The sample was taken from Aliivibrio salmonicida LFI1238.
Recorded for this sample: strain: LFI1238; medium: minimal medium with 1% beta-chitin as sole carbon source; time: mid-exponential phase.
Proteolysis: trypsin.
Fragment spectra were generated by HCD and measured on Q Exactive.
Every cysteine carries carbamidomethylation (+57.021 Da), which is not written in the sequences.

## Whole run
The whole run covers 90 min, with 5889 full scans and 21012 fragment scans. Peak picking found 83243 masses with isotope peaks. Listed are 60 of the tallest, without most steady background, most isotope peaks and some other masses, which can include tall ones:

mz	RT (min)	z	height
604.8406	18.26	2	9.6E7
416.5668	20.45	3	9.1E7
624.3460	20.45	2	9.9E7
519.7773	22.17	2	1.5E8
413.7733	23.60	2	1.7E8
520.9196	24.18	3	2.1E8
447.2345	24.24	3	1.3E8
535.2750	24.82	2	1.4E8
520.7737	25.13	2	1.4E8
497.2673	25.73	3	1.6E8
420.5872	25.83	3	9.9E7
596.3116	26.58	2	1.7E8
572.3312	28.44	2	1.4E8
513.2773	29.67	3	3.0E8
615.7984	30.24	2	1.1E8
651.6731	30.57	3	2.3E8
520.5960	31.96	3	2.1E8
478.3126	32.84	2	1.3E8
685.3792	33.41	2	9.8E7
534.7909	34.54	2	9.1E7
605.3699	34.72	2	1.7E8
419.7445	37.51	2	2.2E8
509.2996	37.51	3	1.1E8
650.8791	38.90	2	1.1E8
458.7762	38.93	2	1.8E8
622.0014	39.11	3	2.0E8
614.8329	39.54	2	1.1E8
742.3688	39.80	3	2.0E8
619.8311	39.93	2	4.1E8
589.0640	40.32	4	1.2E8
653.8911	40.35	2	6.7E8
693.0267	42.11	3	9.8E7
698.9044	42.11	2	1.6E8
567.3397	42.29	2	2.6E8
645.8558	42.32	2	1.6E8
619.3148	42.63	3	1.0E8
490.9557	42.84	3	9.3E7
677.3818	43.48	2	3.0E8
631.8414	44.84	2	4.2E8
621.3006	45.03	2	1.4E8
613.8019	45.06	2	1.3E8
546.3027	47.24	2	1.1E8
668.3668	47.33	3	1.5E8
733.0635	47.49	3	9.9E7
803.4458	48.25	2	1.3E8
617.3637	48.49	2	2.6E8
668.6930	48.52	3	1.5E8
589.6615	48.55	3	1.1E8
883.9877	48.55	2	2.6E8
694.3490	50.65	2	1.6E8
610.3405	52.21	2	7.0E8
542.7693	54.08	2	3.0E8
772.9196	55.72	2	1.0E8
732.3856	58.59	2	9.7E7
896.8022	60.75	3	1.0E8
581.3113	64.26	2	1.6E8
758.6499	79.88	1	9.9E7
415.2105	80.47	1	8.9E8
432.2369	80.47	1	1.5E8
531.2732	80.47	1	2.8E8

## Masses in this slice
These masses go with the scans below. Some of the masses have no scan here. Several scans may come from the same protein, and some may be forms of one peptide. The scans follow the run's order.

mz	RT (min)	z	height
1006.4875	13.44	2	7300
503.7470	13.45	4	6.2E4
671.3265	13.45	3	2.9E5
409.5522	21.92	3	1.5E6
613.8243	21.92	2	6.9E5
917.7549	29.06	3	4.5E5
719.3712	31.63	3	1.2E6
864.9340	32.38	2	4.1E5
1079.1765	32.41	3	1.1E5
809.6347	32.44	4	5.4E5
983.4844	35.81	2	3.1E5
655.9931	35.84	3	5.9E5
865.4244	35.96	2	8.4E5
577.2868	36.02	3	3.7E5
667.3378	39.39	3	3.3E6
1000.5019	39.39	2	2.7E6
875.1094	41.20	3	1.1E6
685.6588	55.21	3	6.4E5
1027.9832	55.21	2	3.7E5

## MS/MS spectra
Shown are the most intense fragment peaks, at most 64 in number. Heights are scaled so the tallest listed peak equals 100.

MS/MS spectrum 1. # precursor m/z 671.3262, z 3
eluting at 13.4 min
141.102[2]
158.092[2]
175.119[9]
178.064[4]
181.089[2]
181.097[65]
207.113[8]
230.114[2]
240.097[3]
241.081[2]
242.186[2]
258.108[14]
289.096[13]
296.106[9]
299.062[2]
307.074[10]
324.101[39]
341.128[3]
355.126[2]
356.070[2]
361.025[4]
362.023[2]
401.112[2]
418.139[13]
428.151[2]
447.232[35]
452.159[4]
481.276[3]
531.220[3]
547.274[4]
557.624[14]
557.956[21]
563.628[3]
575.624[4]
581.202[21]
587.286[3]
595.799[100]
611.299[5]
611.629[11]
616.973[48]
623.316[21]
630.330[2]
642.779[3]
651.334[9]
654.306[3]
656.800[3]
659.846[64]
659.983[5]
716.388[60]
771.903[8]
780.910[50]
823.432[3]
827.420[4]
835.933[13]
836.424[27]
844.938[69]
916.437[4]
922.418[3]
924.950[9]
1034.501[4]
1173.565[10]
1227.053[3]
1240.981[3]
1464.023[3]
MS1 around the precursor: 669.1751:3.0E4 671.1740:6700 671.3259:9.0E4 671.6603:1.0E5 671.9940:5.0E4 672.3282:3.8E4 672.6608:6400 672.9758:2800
Best candidate: YCQEIKPAENRPYTSR [0.99]
What each peak is:
141.102[2] [n/a]
158.092[2] [y1-NH3]
175.119[9] [y1]
178.064[4] [n/a]
181.089[2] [n/a]
181.097[65] [n/a]
207.113[8] [n/a]
230.114[2] [internal QE-CO]
240.097[3] [internal QE-H2O]
241.081[2] [n/a]
242.186[2] [internal IK]
258.108[14] [internal QE]
289.096[13] [internal CQ]
296.106[9] [a2]
299.062[2] [n/a]
307.074[10] [n/a]
324.101[39] [b2]
341.128[3] [n/a]
355.126[2] [n/a]
356.070[2] [n/a]
361.025[4] [n/a]
362.023[2] [n/a]
401.112[2] [n/a]
418.139[13] [internal CQE]
428.151[2] [n/a]
447.232[35] [y7++]
452.159[4] [b3]
481.276[3] [n/a]
531.220[3] [internal CQEI]
547.274[4] [y9++]
557.624[14] [n/a]
557.956[21] [n/a]
563.628[3] [y14+++]
575.624[4] [n/a]
581.202[21] [b4]
587.286[3] [y10-NH3++]
595.799[100] [y10++]
611.299[5] [n/a]
611.629[11] [n/a]
616.973[48] [y15+++]
623.316[21] [y5]
630.330[2] [n/a]
642.779[3] [n/a]
651.334[9] [y11-NH3++]
654.306[3] [n/a]
656.800[3] [n/a]
659.846[64] [y11++]
659.983[5] [n/a]
716.388[60] [y12++]
771.903[8] [y13-H2O++]
780.910[50] [y13++]
823.432[3] [n/a]
827.420[4] [n/a]
835.933[13] [y14-H2O++]
836.424[27] [y14-NH3++]
844.938[69] [y14++]
916.437[4] [y15-NH3++]
922.418[3] [n/a]
924.950[9] [y15++]
1034.501[4] [n/a]
1173.565[10] [y10-NH3]
1227.053[3] [n/a]
1240.981[3] [n/a]
1464.023[3] [n/a]

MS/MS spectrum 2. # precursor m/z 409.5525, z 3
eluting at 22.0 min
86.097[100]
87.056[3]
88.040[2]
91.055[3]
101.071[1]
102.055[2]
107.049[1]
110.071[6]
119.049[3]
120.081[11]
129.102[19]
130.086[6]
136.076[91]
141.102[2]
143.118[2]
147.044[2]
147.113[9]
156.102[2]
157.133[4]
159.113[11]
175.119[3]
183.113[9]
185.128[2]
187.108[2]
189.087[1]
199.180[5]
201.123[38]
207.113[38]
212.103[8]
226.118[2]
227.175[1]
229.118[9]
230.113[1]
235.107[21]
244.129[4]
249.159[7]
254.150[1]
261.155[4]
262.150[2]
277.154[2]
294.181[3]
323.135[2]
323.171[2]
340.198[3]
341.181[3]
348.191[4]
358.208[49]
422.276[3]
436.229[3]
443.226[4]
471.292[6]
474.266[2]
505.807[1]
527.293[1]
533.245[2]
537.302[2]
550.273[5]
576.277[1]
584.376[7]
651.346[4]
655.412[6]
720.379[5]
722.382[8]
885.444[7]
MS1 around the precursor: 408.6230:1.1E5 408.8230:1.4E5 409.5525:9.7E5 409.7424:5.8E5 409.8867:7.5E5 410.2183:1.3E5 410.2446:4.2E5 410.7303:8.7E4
Best candidate: LDIYANDKFK [0.99]
What each peak is:
86.097[100] [imm(L/I)]
87.056[3] [imm(N)]
88.040[2] [imm(D)]
91.055[3] [n/a]
101.071[1] [n/a]
102.055[2] [n/a]
107.049[1] [n/a]
110.071[6] [n/a]
119.049[3] [n/a]
120.081[11] [imm(F)]
129.102[19] [y1-H2O]
130.086[6] [y1-NH3]
136.076[91] [imm(Y)]
141.102[2] [n/a]
143.118[2] [n/a]
147.044[2] [n/a]
147.113[9] [y1]
156.102[2] [n/a]
157.133[4] [n/a]
159.113[11] [n/a]
175.119[3] [n/a]
183.113[9] [n/a]
185.128[2] [n/a]
187.108[2] [n/a]
189.087[1] [n/a]
199.180[5] [n/a]
201.123[38] [a2]
207.113[38] [n/a]
212.103[8] [n/a]
226.118[2] [n/a]
227.175[1] [n/a]
229.118[9] [b2]
230.113[1] [n/a]
235.107[21] [n/a]
244.129[4] [internal DK]
249.159[7] [n/a]
254.150[1] [n/a]
261.155[4] [n/a]
262.150[2] [n/a]
277.154[2] [y2-NH3]
294.181[3] [y2]
323.135[2] [n/a]
323.171[2] [n/a]
340.198[3] [n/a]
341.181[3] [n/a]
348.191[4] [n/a]
358.208[49] [n/a]
422.276[3] [y3]
436.229[3] [n/a]
443.226[4] [y7++]
471.292[6] [n/a]
474.266[2] [n/a]
505.807[1] [n/a]
527.293[1] [n/a]
533.245[2] [n/a]
537.302[2] [y4]
550.273[5] [n/a]
576.277[1] [n/a]
584.376[7] [n/a]
651.346[4] [y5]
655.412[6] [n/a]
720.379[5] [n/a]
722.382[8] [y6]
885.444[7] [y7]
Looks chimeric with: YALIPNK [z=2] - b2 235.107, y2 261.155, b3 348.191, y3 358.208, y4 471.292, y5 584.376, y6 655.412

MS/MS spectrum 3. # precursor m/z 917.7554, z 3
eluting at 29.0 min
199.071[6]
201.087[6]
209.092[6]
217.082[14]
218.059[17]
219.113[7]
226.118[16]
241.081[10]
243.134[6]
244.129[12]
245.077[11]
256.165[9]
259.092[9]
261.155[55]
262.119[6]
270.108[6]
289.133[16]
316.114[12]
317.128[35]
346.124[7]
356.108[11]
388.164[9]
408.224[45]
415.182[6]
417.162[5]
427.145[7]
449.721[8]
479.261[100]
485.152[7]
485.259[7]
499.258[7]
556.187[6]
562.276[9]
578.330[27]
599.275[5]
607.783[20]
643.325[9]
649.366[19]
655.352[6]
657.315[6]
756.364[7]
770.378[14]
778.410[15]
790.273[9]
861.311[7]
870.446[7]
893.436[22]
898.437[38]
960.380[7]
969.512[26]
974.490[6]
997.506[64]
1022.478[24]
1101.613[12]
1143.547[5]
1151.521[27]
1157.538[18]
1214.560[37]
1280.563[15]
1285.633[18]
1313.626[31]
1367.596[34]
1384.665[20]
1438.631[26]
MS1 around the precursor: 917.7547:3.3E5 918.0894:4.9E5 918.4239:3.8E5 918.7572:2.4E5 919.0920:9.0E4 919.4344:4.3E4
Best candidate: AALENRDQVCGVASEEEDEAVAFNK [0.99]
What each peak is:
199.071[6] [internal SE-H2O]
201.087[6] [internal EA]
209.092[6] [n/a]
217.082[14] [internal SE]
218.059[17] [internal CG]
219.113[7] [internal AF]
226.118[16] [n/a]
241.081[10] [internal EE-H2O]
243.134[6] [internal LE]
244.129[12] [y2-NH3]
245.077[11] [internal ED]
256.165[9] [b3]
259.092[9] [internal EE]
261.155[55] [y2]
262.119[6] [internal FN]
270.108[6] [n/a]
289.133[16] [n/a]
316.114[12] [internal DEA]
317.128[35] [internal VCG]
346.124[7] [internal SEE]
356.108[11] [n/a]
388.164[9] [internal QVC]
408.224[45] [y3]
415.182[6] [internal DEAV]
417.162[5] [internal ASEE]
427.145[7] [n/a]
449.721[8] [b8++]
479.261[100] [y4]
485.152[7] [n/a]
485.259[7] [n/a]
499.258[7] [internal RDQV]
556.187[6] [n/a]
562.276[9] [n/a]
578.330[27] [y5]
599.275[5] [b11-NH3++]
607.783[20] [b11++]
643.325[9] [n/a]
649.366[19] [y6]
655.352[6] [b6]
657.315[6] [b12++]
756.364[7] [n/a]
770.378[14] [b7]
778.410[15] [y7]
790.273[9] [n/a]
861.311[7] [n/a]
870.446[7] [a8]
893.436[22] [y8]
898.437[38] [b8]
960.380[7] [n/a]
969.512[26] [a9]
974.490[6] [n/a]
997.506[64] [b9]
1022.478[24] [y9]
1101.613[12] [n/a]
1143.547[5] [n/a]
1151.521[27] [y10]
1157.538[18] [b10]
1214.560[37] [b11]
1280.563[15] [y11]
1285.633[18] [a12]
1313.626[31] [b12]
1367.596[34] [y12]
1384.665[20] [b13]
1438.631[26] [y13]

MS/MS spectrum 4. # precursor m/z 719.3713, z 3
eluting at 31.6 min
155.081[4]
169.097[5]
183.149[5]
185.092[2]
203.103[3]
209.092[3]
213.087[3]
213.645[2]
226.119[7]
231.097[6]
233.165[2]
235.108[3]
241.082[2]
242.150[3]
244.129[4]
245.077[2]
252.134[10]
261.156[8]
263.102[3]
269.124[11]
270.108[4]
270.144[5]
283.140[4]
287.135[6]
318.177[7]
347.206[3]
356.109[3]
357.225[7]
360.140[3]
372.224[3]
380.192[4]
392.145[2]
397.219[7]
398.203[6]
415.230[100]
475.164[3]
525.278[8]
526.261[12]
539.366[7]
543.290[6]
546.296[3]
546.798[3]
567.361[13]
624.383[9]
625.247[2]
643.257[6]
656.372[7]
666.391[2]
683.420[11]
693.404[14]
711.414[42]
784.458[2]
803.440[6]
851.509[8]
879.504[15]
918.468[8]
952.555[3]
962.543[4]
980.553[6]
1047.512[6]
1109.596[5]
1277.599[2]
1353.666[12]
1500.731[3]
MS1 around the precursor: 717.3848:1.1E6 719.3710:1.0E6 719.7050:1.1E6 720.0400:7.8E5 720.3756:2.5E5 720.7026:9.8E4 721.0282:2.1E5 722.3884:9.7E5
Best candidate: RISPIGSPATEEDFLQPGNK [0.99]
What each peak is:
155.081[4] [internal PG]
169.097[5] [internal PA]
183.149[5] [n/a]
185.092[2] [internal SP]
203.103[3] [internal TE-CO]
209.092[3] [n/a]
213.087[3] [internal TE-H2O]
213.645[2] [n/a]
226.119[7] [internal QP]
231.097[6] [internal TE]
233.165[2] [n/a]
235.108[3] [internal DF-CO]
241.082[2] [n/a]
242.150[3] [internal LQ]
244.129[4] [y2-NH3]
245.077[2] [internal ED]
252.134[10] [internal PAT-H2O]
261.156[8] [y2]
263.102[3] [internal DF]
269.124[11] [internal PGN]
270.108[4] [n/a]
270.144[5] [internal PAT]
283.140[4] [internal QPG]
287.135[6] [n/a]
318.177[7] [y3]
347.206[3] [b7-H2O++]
356.109[3] [n/a]
357.225[7] [b3]
360.140[3] [internal TEE]
372.224[3] [n/a]
380.192[4] [n/a]
392.145[2] [internal EDF]
397.219[7] [y4-H2O]
398.203[6] [y4-NH3]
415.230[100] [y4]
475.164[3] [internal TEED]
525.278[8] [n/a]
526.261[12] [y5-NH3]
539.366[7] [a5]
543.290[6] [y5]
546.296[3] [b11-H2O++]
546.798[3] [b11-H2O++ isotope]
567.361[13] [b5]
624.383[9] [b6]
625.247[2] [n/a]
643.257[6] [internal PATEED]
656.372[7] [y6]
666.391[2] [n/a]
683.420[11] [a7]
693.404[14] [b7-H2O]
711.414[42] [b7]
784.458[2] [n/a]
803.440[6] [y7]
851.509[8] [a9]
879.504[15] [b9]
918.468[8] [y8]
952.555[3] [a10]
962.543[4] [b10-H2O]
980.553[6] [b10]
1047.512[6] [y9]
1109.596[5] [b11]
1277.599[2] [y11]
1353.666[12] [b13]
1500.731[3] [b14]

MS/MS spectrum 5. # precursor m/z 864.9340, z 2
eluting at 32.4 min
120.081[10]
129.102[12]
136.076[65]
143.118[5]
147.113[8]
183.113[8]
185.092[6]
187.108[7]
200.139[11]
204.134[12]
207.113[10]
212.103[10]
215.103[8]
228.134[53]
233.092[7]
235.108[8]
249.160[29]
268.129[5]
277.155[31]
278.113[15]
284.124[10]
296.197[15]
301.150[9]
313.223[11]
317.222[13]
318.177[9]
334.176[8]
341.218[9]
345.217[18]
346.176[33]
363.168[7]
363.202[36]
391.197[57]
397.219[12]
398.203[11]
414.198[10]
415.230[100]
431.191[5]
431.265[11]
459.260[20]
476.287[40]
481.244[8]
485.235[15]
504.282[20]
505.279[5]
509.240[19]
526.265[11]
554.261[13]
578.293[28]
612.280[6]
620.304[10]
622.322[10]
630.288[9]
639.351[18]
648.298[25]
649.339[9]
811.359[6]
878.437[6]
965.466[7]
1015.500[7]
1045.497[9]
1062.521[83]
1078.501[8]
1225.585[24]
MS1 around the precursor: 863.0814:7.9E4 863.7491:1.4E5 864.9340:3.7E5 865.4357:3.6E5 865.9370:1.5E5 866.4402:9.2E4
Best candidate: GGIYLYPSTQAYPNGK [0.99]
What each peak is:
120.081[10] [n/a]
129.102[12] [y1-H2O]
136.076[65] [imm(Y)]
143.118[5] [n/a]
147.113[8] [y1]
183.113[8] [n/a]
185.092[6] [internal PS]
187.108[7] [y2-NH3]
200.139[11] [a3]
204.134[12] [y2]
207.113[10] [internal AY-CO]
212.103[10] [internal PN]
215.103[8] [n/a]
228.134[53] [b3]
233.092[7] [n/a]
235.108[8] [internal AY]
249.160[29] [internal IY-CO]
268.129[5] [n/a]
277.155[31] [internal IY]
278.113[15] [n/a]
284.124[10] [n/a]
296.197[15] [n/a]
301.150[9] [y3-NH3]
313.223[11] [n/a]
317.222[13] [n/a]
318.177[9] [y3]
334.176[8] [internal GIY]
341.218[9] [n/a]
345.217[18] [n/a]
346.176[33] [n/a]
363.168[7] [internal QAY]
363.202[36] [a4]
391.197[57] [b4]
397.219[12] [y4-H2O]
398.203[11] [y4-NH3]
414.198[10] [internal PSTQ]
415.230[100] [y4]
431.191[5] [n/a]
431.265[11] [n/a]
459.260[20] [n/a]
476.287[40] [a5]
481.244[8] [n/a]
485.235[15] [internal PSTQA]
504.282[20] [b5]
505.279[5] [n/a]
509.240[19] [n/a]
526.265[11] [n/a]
554.261[13] [n/a]
578.293[28] [y5]
612.280[6] [n/a]
620.304[10] [n/a]
622.322[10] [n/a]
630.288[9] [n/a]
639.351[18] [n/a]
648.298[25] [internal PSTQAY]
649.339[9] [n/a]
811.359[6] [n/a]
878.437[6] [y8]
965.466[7] [y9]
1015.500[7] [n/a]
1045.497[9] [y10-NH3]
1062.521[83] [y10]
1078.501[8] [n/a]
1225.585[24] [y11]

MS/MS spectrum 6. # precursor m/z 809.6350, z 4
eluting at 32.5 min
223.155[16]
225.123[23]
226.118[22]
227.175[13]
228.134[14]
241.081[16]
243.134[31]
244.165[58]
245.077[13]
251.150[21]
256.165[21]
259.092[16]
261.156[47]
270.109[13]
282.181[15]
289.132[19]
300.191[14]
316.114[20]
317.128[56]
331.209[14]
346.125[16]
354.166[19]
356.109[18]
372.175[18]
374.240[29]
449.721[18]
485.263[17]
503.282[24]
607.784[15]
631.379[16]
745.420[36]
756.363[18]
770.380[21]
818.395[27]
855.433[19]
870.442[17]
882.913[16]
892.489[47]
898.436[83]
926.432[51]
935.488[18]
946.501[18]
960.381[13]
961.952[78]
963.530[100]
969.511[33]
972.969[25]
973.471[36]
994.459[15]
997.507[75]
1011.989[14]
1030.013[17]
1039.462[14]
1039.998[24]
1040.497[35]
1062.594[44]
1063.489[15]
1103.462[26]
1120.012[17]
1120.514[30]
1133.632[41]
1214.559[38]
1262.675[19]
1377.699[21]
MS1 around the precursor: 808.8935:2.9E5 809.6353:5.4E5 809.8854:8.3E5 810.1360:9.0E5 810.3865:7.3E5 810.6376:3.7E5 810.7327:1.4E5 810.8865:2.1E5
Against scan 3, the neutral mass is about 484.27 Da heavier. Recurring here: that scan's b3, b7, b8, b8++, b9, b11, b11++ and y2. Shifted by that mass: scan 3's y3 to 892.489 (y7 here), y4 to 963.530 (y8 here), y5 to 1062.594 (y9 here), y6 to 1133.632 (y10 here), y7 to 1262.675 (y11 here).
Best candidate: AALENRDQVCGVASEEEDEAVAFNKELNK [0.99]
What each peak is:
223.155[16] [n/a]
225.123[23] [internal LE-H2O]
226.118[22] [n/a]
227.175[13] [n/a]
228.134[14] [internal QV]
241.081[16] [internal EE-H2O]
243.134[31] [internal LE]
244.165[58] [n/a]
245.077[13] [internal ED]
251.150[21] [n/a]
256.165[21] [b3]
259.092[16] [internal EE]
261.156[47] [y2]
270.109[13] [n/a]
282.181[15] [n/a]
289.132[19] [n/a]
300.191[14] [n/a]
316.114[20] [internal DEA]
317.128[56] [internal VCG]
331.209[14] [n/a]
346.125[16] [internal SEE]
354.166[19] [n/a]
356.109[18] [n/a]
372.175[18] [n/a]
374.240[29] [y3]
449.721[18] [b8++]
485.263[17] [n/a]
503.282[24] [y4]
607.784[15] [b11++]
631.379[16] [y5]
745.420[36] [y6]
756.363[18] [n/a]
770.380[21] [b7]
818.395[27] [y14++]
855.433[19] [n/a]
870.442[17] [a8]
882.913[16] [y15++]
892.489[47] [y7]
898.436[83] [b8]
926.432[51] [y16++]
935.488[18] [n/a]
946.501[18] [y8-NH3]
960.381[13] [n/a]
961.952[78] [y17++]
963.530[100] [y8]
969.511[33] [a9]
972.969[25] [n/a]
973.471[36] [n/a]
994.459[15] [n/a]
997.507[75] [b9]
1011.989[14] [n/a]
1030.013[17] [n/a]
1039.462[14] [n/a]
1039.998[24] [y19++]
1040.497[35] [y19++ isotope]
1062.594[44] [y9]
1063.489[15] [n/a]
1103.462[26] [n/a]
1120.012[17] [y20++]
1120.514[30] [y20++ isotope]
1133.632[41] [y10]
1214.559[38] [b11]
1262.675[19] [y11]
1377.699[21] [y12]

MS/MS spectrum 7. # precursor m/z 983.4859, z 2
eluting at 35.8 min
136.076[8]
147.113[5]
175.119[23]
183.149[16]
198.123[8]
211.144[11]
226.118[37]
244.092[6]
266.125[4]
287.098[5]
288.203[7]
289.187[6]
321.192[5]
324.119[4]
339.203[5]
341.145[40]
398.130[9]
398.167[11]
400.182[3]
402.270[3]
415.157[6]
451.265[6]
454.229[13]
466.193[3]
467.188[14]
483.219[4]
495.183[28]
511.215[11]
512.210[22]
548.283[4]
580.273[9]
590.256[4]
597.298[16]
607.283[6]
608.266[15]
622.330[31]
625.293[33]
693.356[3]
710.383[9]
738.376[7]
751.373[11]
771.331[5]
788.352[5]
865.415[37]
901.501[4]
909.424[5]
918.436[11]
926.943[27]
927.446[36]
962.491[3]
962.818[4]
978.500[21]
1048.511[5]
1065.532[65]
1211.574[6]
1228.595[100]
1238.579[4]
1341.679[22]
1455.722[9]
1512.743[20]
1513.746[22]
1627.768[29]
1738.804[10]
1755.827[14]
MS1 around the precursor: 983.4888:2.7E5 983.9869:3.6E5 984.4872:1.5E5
Best candidate: IPQDGNIYSINEGNYIR [0.99]
What each peak is:
136.076[8] [imm(Y)]
147.113[5] [n/a]
175.119[23] [y1]
183.149[16] [a2]
198.123[8] [internal PQ-CO]
211.144[11] [b2]
226.118[37] [internal PQ]
244.092[6] [internal QD]
266.125[4] [n/a]
287.098[5] [internal DGN]
288.203[7] [y2]
289.187[6] [n/a]
321.192[5] [b3-H2O]
324.119[4] [n/a]
339.203[5] [b3]
341.145[40] [internal PQD]
398.130[9] [n/a]
398.167[11] [internal PQDG]
400.182[3] [internal DGNI]
402.270[3] [n/a]
415.157[6] [internal QDGN]
451.265[6] [y3]
454.229[13] [b4]
466.193[3] [n/a]
467.188[14] [n/a]
483.219[4] [n/a]
495.183[28] [n/a]
511.215[11] [n/a]
512.210[22] [internal PQDGN]
548.283[4] [y4-NH3]
580.273[9] [n/a]
590.256[4] [n/a]
597.298[16] [a6]
607.283[6] [b6-H2O]
608.266[15] [b6-NH3]
622.330[31] [y5]
625.293[33] [b6]
693.356[3] [n/a]
710.383[9] [a7]
738.376[7] [b7]
751.373[11] [y6]
771.331[5] [n/a]
788.352[5] [n/a]
865.415[37] [y7]
901.501[4] [n/a]
909.424[5] [n/a]
918.436[11] [y16-NH3++]
926.943[27] [y16++]
927.446[36] [y16++ isotope]
962.491[3] [n/a]
962.818[4] [n/a]
978.500[21] [y8]
1048.511[5] [y9-NH3]
1065.532[65] [y9]
1211.574[6] [y10-NH3]
1228.595[100] [y10]
1238.579[4] [n/a]
1341.679[22] [y11]
1455.722[9] [y12]
1512.743[20] [y13]
1513.746[22] [y13 isotope]
1627.768[29] [y14]
1738.804[10] [y15-NH3]
1755.827[14] [y15]

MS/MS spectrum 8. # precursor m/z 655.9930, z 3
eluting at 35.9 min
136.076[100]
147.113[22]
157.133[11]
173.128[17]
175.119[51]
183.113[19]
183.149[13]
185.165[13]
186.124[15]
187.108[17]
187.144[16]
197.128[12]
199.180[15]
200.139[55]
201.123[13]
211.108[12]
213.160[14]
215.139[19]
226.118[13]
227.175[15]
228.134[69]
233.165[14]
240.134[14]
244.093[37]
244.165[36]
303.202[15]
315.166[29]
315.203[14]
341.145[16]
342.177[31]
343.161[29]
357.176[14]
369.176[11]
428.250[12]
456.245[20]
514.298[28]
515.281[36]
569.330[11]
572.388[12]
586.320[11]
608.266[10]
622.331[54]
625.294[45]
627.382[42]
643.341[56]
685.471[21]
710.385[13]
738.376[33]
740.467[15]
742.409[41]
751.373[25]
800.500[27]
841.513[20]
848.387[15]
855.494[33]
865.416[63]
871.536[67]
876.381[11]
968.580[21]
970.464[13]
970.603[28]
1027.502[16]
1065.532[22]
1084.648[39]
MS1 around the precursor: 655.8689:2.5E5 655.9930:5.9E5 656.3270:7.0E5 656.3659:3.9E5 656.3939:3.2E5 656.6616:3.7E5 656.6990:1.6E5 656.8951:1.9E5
The same neutral mass as scan 7, at another charge and at about the same time. Recurring here: that scan's b6, b7, y1, y5, y6, y7 and y9.
Best candidate: IPQDGNIYSINEGNYIR [0.90]
What each peak is:
136.076[100] [imm(Y)]
147.113[22] [n/a]
157.133[11] [n/a]
173.128[17] [n/a]
175.119[51] [y1]
183.113[19] [n/a]
183.149[13] [a2]
185.165[13] [n/a]
186.124[15] [n/a]
187.108[17] [n/a]
187.144[16] [n/a]
197.128[12] [n/a]
199.180[15] [n/a]
200.139[55] [n/a]
201.123[13] [n/a]
211.108[12] [n/a]
213.160[14] [n/a]
215.139[19] [n/a]
226.118[13] [n/a]
227.175[15] [n/a]
228.134[69] [n/a]
233.165[14] [n/a]
240.134[14] [n/a]
244.093[37] [n/a]
244.165[36] [n/a]
303.202[15] [n/a]
315.166[29] [internal SIN]
315.203[14] [n/a]
341.145[16] [internal PQD]
342.177[31] [n/a]
343.161[29] [n/a]
357.176[14] [internal INE]
369.176[11] [n/a]
428.250[12] [n/a]
456.245[20] [n/a]
514.298[28] [n/a]
515.281[36] [n/a]
569.330[11] [n/a]
572.388[12] [n/a]
586.320[11] [n/a]
608.266[10] [b6-NH3]
622.331[54] [y5]
625.294[45] [b6]
627.382[42] [n/a]
643.341[56] [n/a]
685.471[21] [n/a]
710.385[13] [a7]
738.376[33] [b7]
740.467[15] [n/a]
742.409[41] [n/a]
751.373[25] [y6]
800.500[27] [n/a]
841.513[20] [n/a]
848.387[15] [y7-NH3]
855.494[33] [n/a]
865.416[63] [y7]
871.536[67] [n/a]
876.381[11] [n/a]
968.580[21] [n/a]
970.464[13] [b9-H2O]
970.603[28] [n/a]
1027.502[16] [n/a]
1065.532[22] [y9]
1084.648[39] [n/a]
Looks chimeric with: GADVLLVGAPDGVK [z=2] - y1 147.113, b3 244.093, y3 303.202, b4 343.161, b5 456.245, y5 515.281, b6 569.330, y6 586.320, y7 643.341, y8 742.409, y9 855.494, y10 968.580

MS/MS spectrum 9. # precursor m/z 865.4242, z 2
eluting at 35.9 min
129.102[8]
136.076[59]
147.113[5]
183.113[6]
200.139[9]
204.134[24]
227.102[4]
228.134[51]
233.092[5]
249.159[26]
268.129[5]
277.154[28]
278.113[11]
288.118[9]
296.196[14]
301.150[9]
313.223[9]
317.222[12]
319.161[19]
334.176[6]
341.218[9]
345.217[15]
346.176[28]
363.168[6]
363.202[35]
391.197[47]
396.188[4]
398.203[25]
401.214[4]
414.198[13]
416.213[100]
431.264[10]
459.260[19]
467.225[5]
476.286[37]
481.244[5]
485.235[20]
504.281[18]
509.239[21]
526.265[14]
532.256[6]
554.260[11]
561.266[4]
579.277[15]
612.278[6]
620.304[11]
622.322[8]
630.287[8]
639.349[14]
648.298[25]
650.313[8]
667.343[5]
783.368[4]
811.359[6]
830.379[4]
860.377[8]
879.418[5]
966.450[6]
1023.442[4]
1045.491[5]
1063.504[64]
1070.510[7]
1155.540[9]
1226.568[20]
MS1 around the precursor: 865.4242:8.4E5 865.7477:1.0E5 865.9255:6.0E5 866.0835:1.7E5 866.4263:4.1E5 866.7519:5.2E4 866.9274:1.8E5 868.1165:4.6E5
Relative to scan 5, this peptide measures about 0.98 Da heavier. The peaks in common include scan 5's b3, b4, b5, y1 and y2. Shifted by that mass: that scan's y3 to 319.161, y4 to 416.213, y5 to 579.277, y8 to 879.418, y9 to 966.450.
Best candidate: GGIYLYPSTQAYPN(+0.98)GK [0.99]
What each peak is:
129.102[8] [y1-H2O]
136.076[59] [imm(Y)]
147.113[5] [y1]
183.113[6] [n/a]
200.139[9] [a3]
204.134[24] [y2]
227.102[4] [n/a]
228.134[51] [b3]
233.092[5] [n/a]
249.159[26] [internal IY-CO]
268.129[5] [n/a]
277.154[28] [internal IY]
278.113[11] [n/a]
288.118[9] [n/a]
296.196[14] [n/a]
301.150[9] [y3-H2O]
313.223[9] [n/a]
317.222[12] [n/a]
319.161[19] [y3]
334.176[6] [internal GIY]
341.218[9] [n/a]
345.217[15] [n/a]
346.176[28] [n/a]
363.168[6] [internal QAY]
363.202[35] [a4]
391.197[47] [b4]
396.188[4] [n/a]
398.203[25] [y4-H2O]
401.214[4] [n/a]
414.198[13] [internal PSTQ]
416.213[100] [y4]
431.264[10] [n/a]
459.260[19] [n/a]
467.225[5] [n/a]
476.286[37] [a5]
481.244[5] [n/a]
485.235[20] [internal PSTQA]
504.281[18] [b5]
509.239[21] [n/a]
526.265[14] [n/a]
532.256[6] [y10++]
554.260[11] [n/a]
561.266[4] [n/a]
579.277[15] [y5]
612.278[6] [n/a]
620.304[11] [n/a]
622.322[8] [n/a]
630.287[8] [n/a]
639.349[14] [a6]
648.298[25] [internal PSTQAY]
650.313[8] [y6]
667.343[5] [b6]
783.368[4] [n/a]
811.359[6] [n/a]
830.379[4] [n/a]
860.377[8] [n/a]
879.418[5] [y8]
966.450[6] [y9]
1023.442[4] [n/a]
1045.491[5] [y10-H2O]
1063.504[64] [y10]
1070.510[7] [n/a]
1155.540[9] [n/a]
1226.568[20] [y11]

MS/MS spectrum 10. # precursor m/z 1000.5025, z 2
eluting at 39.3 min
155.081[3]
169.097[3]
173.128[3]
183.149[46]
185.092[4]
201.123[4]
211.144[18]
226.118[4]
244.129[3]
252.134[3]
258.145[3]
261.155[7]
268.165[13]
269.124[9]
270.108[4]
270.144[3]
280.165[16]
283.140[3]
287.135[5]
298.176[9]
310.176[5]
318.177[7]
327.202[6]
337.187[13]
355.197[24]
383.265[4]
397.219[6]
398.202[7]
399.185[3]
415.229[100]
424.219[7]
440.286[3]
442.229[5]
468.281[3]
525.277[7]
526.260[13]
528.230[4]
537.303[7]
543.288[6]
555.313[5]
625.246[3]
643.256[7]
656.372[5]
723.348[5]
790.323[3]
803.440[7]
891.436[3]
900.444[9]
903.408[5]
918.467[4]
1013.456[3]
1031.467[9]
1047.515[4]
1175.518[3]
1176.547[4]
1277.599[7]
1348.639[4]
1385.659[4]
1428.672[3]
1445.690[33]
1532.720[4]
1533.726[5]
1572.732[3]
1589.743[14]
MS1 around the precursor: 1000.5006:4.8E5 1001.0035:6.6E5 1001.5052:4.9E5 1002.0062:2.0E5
Relative to scan 4, this peptide measures about 156.10 Da lighter. Recurring here: scan 4's y3, y4, y5, y6, y7, y8, y9 and y11. Moved by the same mass: scan 4's b3 to 201.123 (b2 here), b6 to 468.281 (b5 here), b7 to 555.313 (b6 here).
Best candidate: ISPIGSPATEEDFLQPGNK [0.99]
What each peak is:
155.081[3] [internal PG]
169.097[3] [internal PA]
173.128[3] [a2]
183.149[46] [internal PI-CO]
185.092[4] [internal SP]
201.123[4] [b2]
211.144[18] [internal PI]
226.118[4] [internal QP]
244.129[3] [y2-NH3]
252.134[3] [internal PAT-H2O]
258.145[3] [internal IGS]
261.155[7] [y2]
268.165[13] [internal PIG]
269.124[9] [internal PGN]
270.108[4] [n/a]
270.144[3] [internal PAT]
280.165[16] [b3-H2O]
283.140[3] [internal QPG]
287.135[5] [n/a]
298.176[9] [b3]
310.176[5] [n/a]
318.177[7] [y3]
327.202[6] [n/a]
337.187[13] [n/a]
355.197[24] [internal SPIG]
383.265[4] [n/a]
397.219[6] [y4-H2O]
398.202[7] [y4-NH3]
399.185[3] [internal PATE]
415.229[100] [y4]
424.219[7] [n/a]
440.286[3] [a5]
442.229[5] [n/a]
468.281[3] [b5]
525.277[7] [n/a]
526.260[13] [y5-NH3]
528.230[4] [internal PATEE]
537.303[7] [b6-H2O]
543.288[6] [y5]
555.313[5] [b6]
625.246[3] [n/a]
643.256[7] [internal PATEED]
656.372[5] [y6]
723.348[5] [y13++]
790.323[3] [n/a]
803.440[7] [y7]
891.436[3] [y17-H2O++]
900.444[9] [y17++]
903.408[5] [n/a]
918.467[4] [y8]
1013.456[3] [n/a]
1031.467[9] [n/a]
1047.515[4] [y9]
1175.518[3] [n/a]
1176.547[4] [y10]
1277.599[7] [y11]
1348.639[4] [y12]
1385.659[4] [n/a]
1428.672[3] [y13-NH3]
1445.690[33] [y13]
1532.720[4] [y14]
1533.726[5] [y14 isotope]
1572.732[3] [n/a]
1589.743[14] [y15]

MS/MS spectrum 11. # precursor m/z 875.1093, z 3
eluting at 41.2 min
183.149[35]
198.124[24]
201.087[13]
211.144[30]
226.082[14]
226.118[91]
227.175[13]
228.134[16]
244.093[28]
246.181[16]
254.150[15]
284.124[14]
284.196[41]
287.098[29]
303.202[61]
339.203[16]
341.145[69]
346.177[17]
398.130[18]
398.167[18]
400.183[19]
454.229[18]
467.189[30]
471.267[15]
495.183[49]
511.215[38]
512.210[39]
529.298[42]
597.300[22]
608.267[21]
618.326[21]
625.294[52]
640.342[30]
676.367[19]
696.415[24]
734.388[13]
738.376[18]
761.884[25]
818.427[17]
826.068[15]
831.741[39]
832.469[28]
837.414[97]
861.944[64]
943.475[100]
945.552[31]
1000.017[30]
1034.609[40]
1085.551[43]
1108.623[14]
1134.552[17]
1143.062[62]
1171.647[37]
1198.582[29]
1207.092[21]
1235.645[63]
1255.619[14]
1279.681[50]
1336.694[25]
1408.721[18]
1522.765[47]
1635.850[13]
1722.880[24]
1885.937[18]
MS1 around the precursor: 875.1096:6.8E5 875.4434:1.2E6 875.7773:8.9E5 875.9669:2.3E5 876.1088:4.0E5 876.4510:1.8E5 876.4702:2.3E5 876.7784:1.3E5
Relative to scan 7, this peptide measures about 657.35 Da heavier. The peaks in common include scan 7's b2, b3, b4, b6 and b7. Moved by the same mass: that scan's y1 to 832.469 (y7 here), y2 to 945.552 (y8 here), y3 to 1108.623 (y9 here), y5 to 1279.681 (y11 here), y6 to 1408.721 (y12 here).
Best candidate: IPQDGNIYSINEGNYIRFPEGVK [0.99]
What each peak is:
183.149[35] [a2]
198.124[24] [internal PQ-CO]
201.087[13] [n/a]
211.144[30] [b2]
226.082[14] [n/a]
226.118[91] [internal PQ]
227.175[13] [n/a]
228.134[16] [internal NI]
244.093[28] [internal QD]
246.181[16] [y2]
254.150[15] [n/a]
284.124[14] [internal PEG]
284.196[41] [n/a]
287.098[29] [internal DGN]
303.202[61] [y3]
339.203[16] [b3]
341.145[69] [internal PQD]
346.177[17] [n/a]
398.130[18] [n/a]
398.167[18] [internal PQDG]
400.183[19] [internal DGNI]
454.229[18] [b4]
467.189[30] [n/a]
471.267[15] [n/a]
495.183[49] [n/a]
511.215[38] [n/a]
512.210[39] [internal PQDGN]
529.298[42] [y5]
597.300[22] [a6]
608.267[21] [b6-NH3]
618.326[21] [n/a]
625.294[52] [b6]
640.342[30] [y11++]
676.367[19] [y6]
696.415[24] [n/a]
734.388[13] [n/a]
738.376[18] [b7]
761.884[25] [y13++]
818.427[17] [y14++]
826.068[15] [n/a]
831.741[39] [n/a]
832.469[28] [y7]
837.414[97] [y22+++]
861.944[64] [y15++]
943.475[100] [y16++]
945.552[31] [y8]
1000.017[30] [y17++]
1034.609[40] [n/a]
1085.551[43] [y19++]
1108.623[14] [y9]
1134.552[17] [y20-NH3++]
1143.062[62] [y20++]
1171.647[37] [n/a]
1198.582[29] [b11-NH3]
1207.092[21] [y21++]
1235.645[63] [n/a]
1255.619[14] [y22++]
1279.681[50] [y11]
1336.694[25] [n/a]
1408.721[18] [y12]
1522.765[47] [y13]
1635.850[13] [y14]
1722.880[24] [y15]
1885.937[18] [y16]
Looks chimeric with: VALMTPYQINM(+15.99)NVIK [z=2] - b3 284.196, y6 734.388, y10 1235.645, y11 1336.694

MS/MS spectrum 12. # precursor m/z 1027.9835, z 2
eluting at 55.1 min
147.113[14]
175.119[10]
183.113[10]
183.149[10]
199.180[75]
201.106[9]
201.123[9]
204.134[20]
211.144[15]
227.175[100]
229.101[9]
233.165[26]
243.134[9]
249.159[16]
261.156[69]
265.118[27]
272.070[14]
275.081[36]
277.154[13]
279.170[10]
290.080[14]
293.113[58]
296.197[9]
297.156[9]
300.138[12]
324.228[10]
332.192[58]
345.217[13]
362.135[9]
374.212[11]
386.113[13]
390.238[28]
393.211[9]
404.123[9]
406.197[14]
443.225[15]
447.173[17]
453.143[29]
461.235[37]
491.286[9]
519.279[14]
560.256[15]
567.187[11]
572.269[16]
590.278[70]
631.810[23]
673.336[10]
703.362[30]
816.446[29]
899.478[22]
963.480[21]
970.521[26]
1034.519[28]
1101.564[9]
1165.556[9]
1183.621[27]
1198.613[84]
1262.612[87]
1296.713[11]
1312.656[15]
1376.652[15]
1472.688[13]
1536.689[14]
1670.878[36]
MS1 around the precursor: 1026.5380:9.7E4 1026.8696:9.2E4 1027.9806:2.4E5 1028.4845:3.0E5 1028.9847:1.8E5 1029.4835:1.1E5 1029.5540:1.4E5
Best candidate: LLYECNPMAM(+15.99)LIEEAGGK [0.99]
What each peak is:
147.113[14] [y1]
175.119[10] [n/a]
183.113[10] [n/a]
183.149[10] [n/a]
199.180[75] [a2]
201.106[9] [internal PM-CO]
201.123[9] [n/a]
204.134[20] [y2]
211.144[15] [n/a]
227.175[100] [b2]
229.101[9] [internal PM]
233.165[26] [n/a]
243.134[9] [internal IE]
249.159[16] [internal LY-CO]
261.156[69] [y3]
265.118[27] [internal YE-CO]
272.070[14] [internal EC-H2O]
275.081[36] [internal CN]
277.154[13] [internal LY]
279.170[10] [n/a]
290.080[14] [internal EC]
293.113[58] [internal YE]
296.197[9] [n/a]
297.156[9] [n/a]
300.138[12] [internal PMA]
324.228[10] [n/a]
332.192[58] [y4]
345.217[13] [n/a]
362.135[9] [n/a]
374.212[11] [internal M(+15.99)LI]
386.113[13] [internal ECN-H2O]
390.238[28] [b3]
393.211[9] [n/a]
404.123[9] [internal ECN]
406.197[14] [internal LYE]
443.225[15] [y5-H2O]
447.173[17] [internal PMAM(+15.99)]
453.143[29] [internal YEC]
461.235[37] [y5]
491.286[9] [a4]
519.279[14] [b4]
560.256[15] [internal PMAM(+15.99)L]
567.187[11] [internal YECN]
572.269[16] [y6-H2O]
590.278[70] [y6]
631.810[23] [y12++]
673.336[10] [internal PMAM(+15.99)LI]
703.362[30] [y7]
816.446[29] [y8]
899.478[22] [y9-CH4SO]
963.480[21] [y9]
970.521[26] [y10-CH4SO]
1034.519[28] [y10]
1101.564[9] [y11-CH4SO]
1165.556[9] [y11]
1183.621[27] [n/a]
1198.613[84] [y12-CH4SO]
1262.612[87] [y12]
1296.713[11] [n/a]
1312.656[15] [y13-CH4SO]
1376.652[15] [y13]
1472.688[13] [y14-CH4SO]
1536.689[14] [y14]
1670.878[36] [n/a]

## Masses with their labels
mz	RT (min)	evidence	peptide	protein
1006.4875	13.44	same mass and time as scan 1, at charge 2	YCQEIKPAENRPYTSR	fbp
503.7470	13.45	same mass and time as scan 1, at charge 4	YCQEIKPAENRPYTSR	fbp
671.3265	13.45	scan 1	YCQEIKPAENRPYTSR	fbp
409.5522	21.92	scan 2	LDIYANDKFK	fbp
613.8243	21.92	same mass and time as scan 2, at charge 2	LDIYANDKFK	fbp
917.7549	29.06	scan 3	AALENRDQVCGVASEEEDEAVAFNK	fbp
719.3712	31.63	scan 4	RISPIGSPATEEDFLQPGNK	fbp
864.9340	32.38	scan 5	GGIYLYPSTQAYPNGK	fbp
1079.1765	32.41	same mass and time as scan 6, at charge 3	AALENRDQVCGVASEEEDEAVAFNKELNK	fbp
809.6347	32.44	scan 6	AALENRDQVCGVASEEEDEAVAFNKELNK	fbp
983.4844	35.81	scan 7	IPQDGNIYSINEGNYIR	fbp
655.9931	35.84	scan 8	IPQDGNIYSINEGNYIR	fbp
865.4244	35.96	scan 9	GGIYLYPSTQAYPN(+0.98)GK	fbp
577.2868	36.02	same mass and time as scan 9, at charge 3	GGIYLYPSTQAYPN(+0.98)GK	fbp
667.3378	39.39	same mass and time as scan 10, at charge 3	ISPIGSPATEEDFLQPGNK	fbp
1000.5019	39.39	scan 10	ISPIGSPATEEDFLQPGNK	fbp
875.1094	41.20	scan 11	IPQDGNIYSINEGNYIRFPEGVK	fbp
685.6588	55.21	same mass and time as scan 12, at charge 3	LLYECNPMAM(+15.99)LIEEAGGK	fbp
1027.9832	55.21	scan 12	LLYECNPMAM(+15.99)LIEEAGGK	fbp

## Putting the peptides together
- Scans 1, 2, 3, 4, 5, 6, 7, 8, 9, 10, 11 and 12: 10 peptides of Fructose-1,6-bisphosphatase class 1 (fbp, B6EPV3). These scans cover residues 68-106, 138-157, 201-223, 228-243, 259-274 and 277-294 of its 336 residues.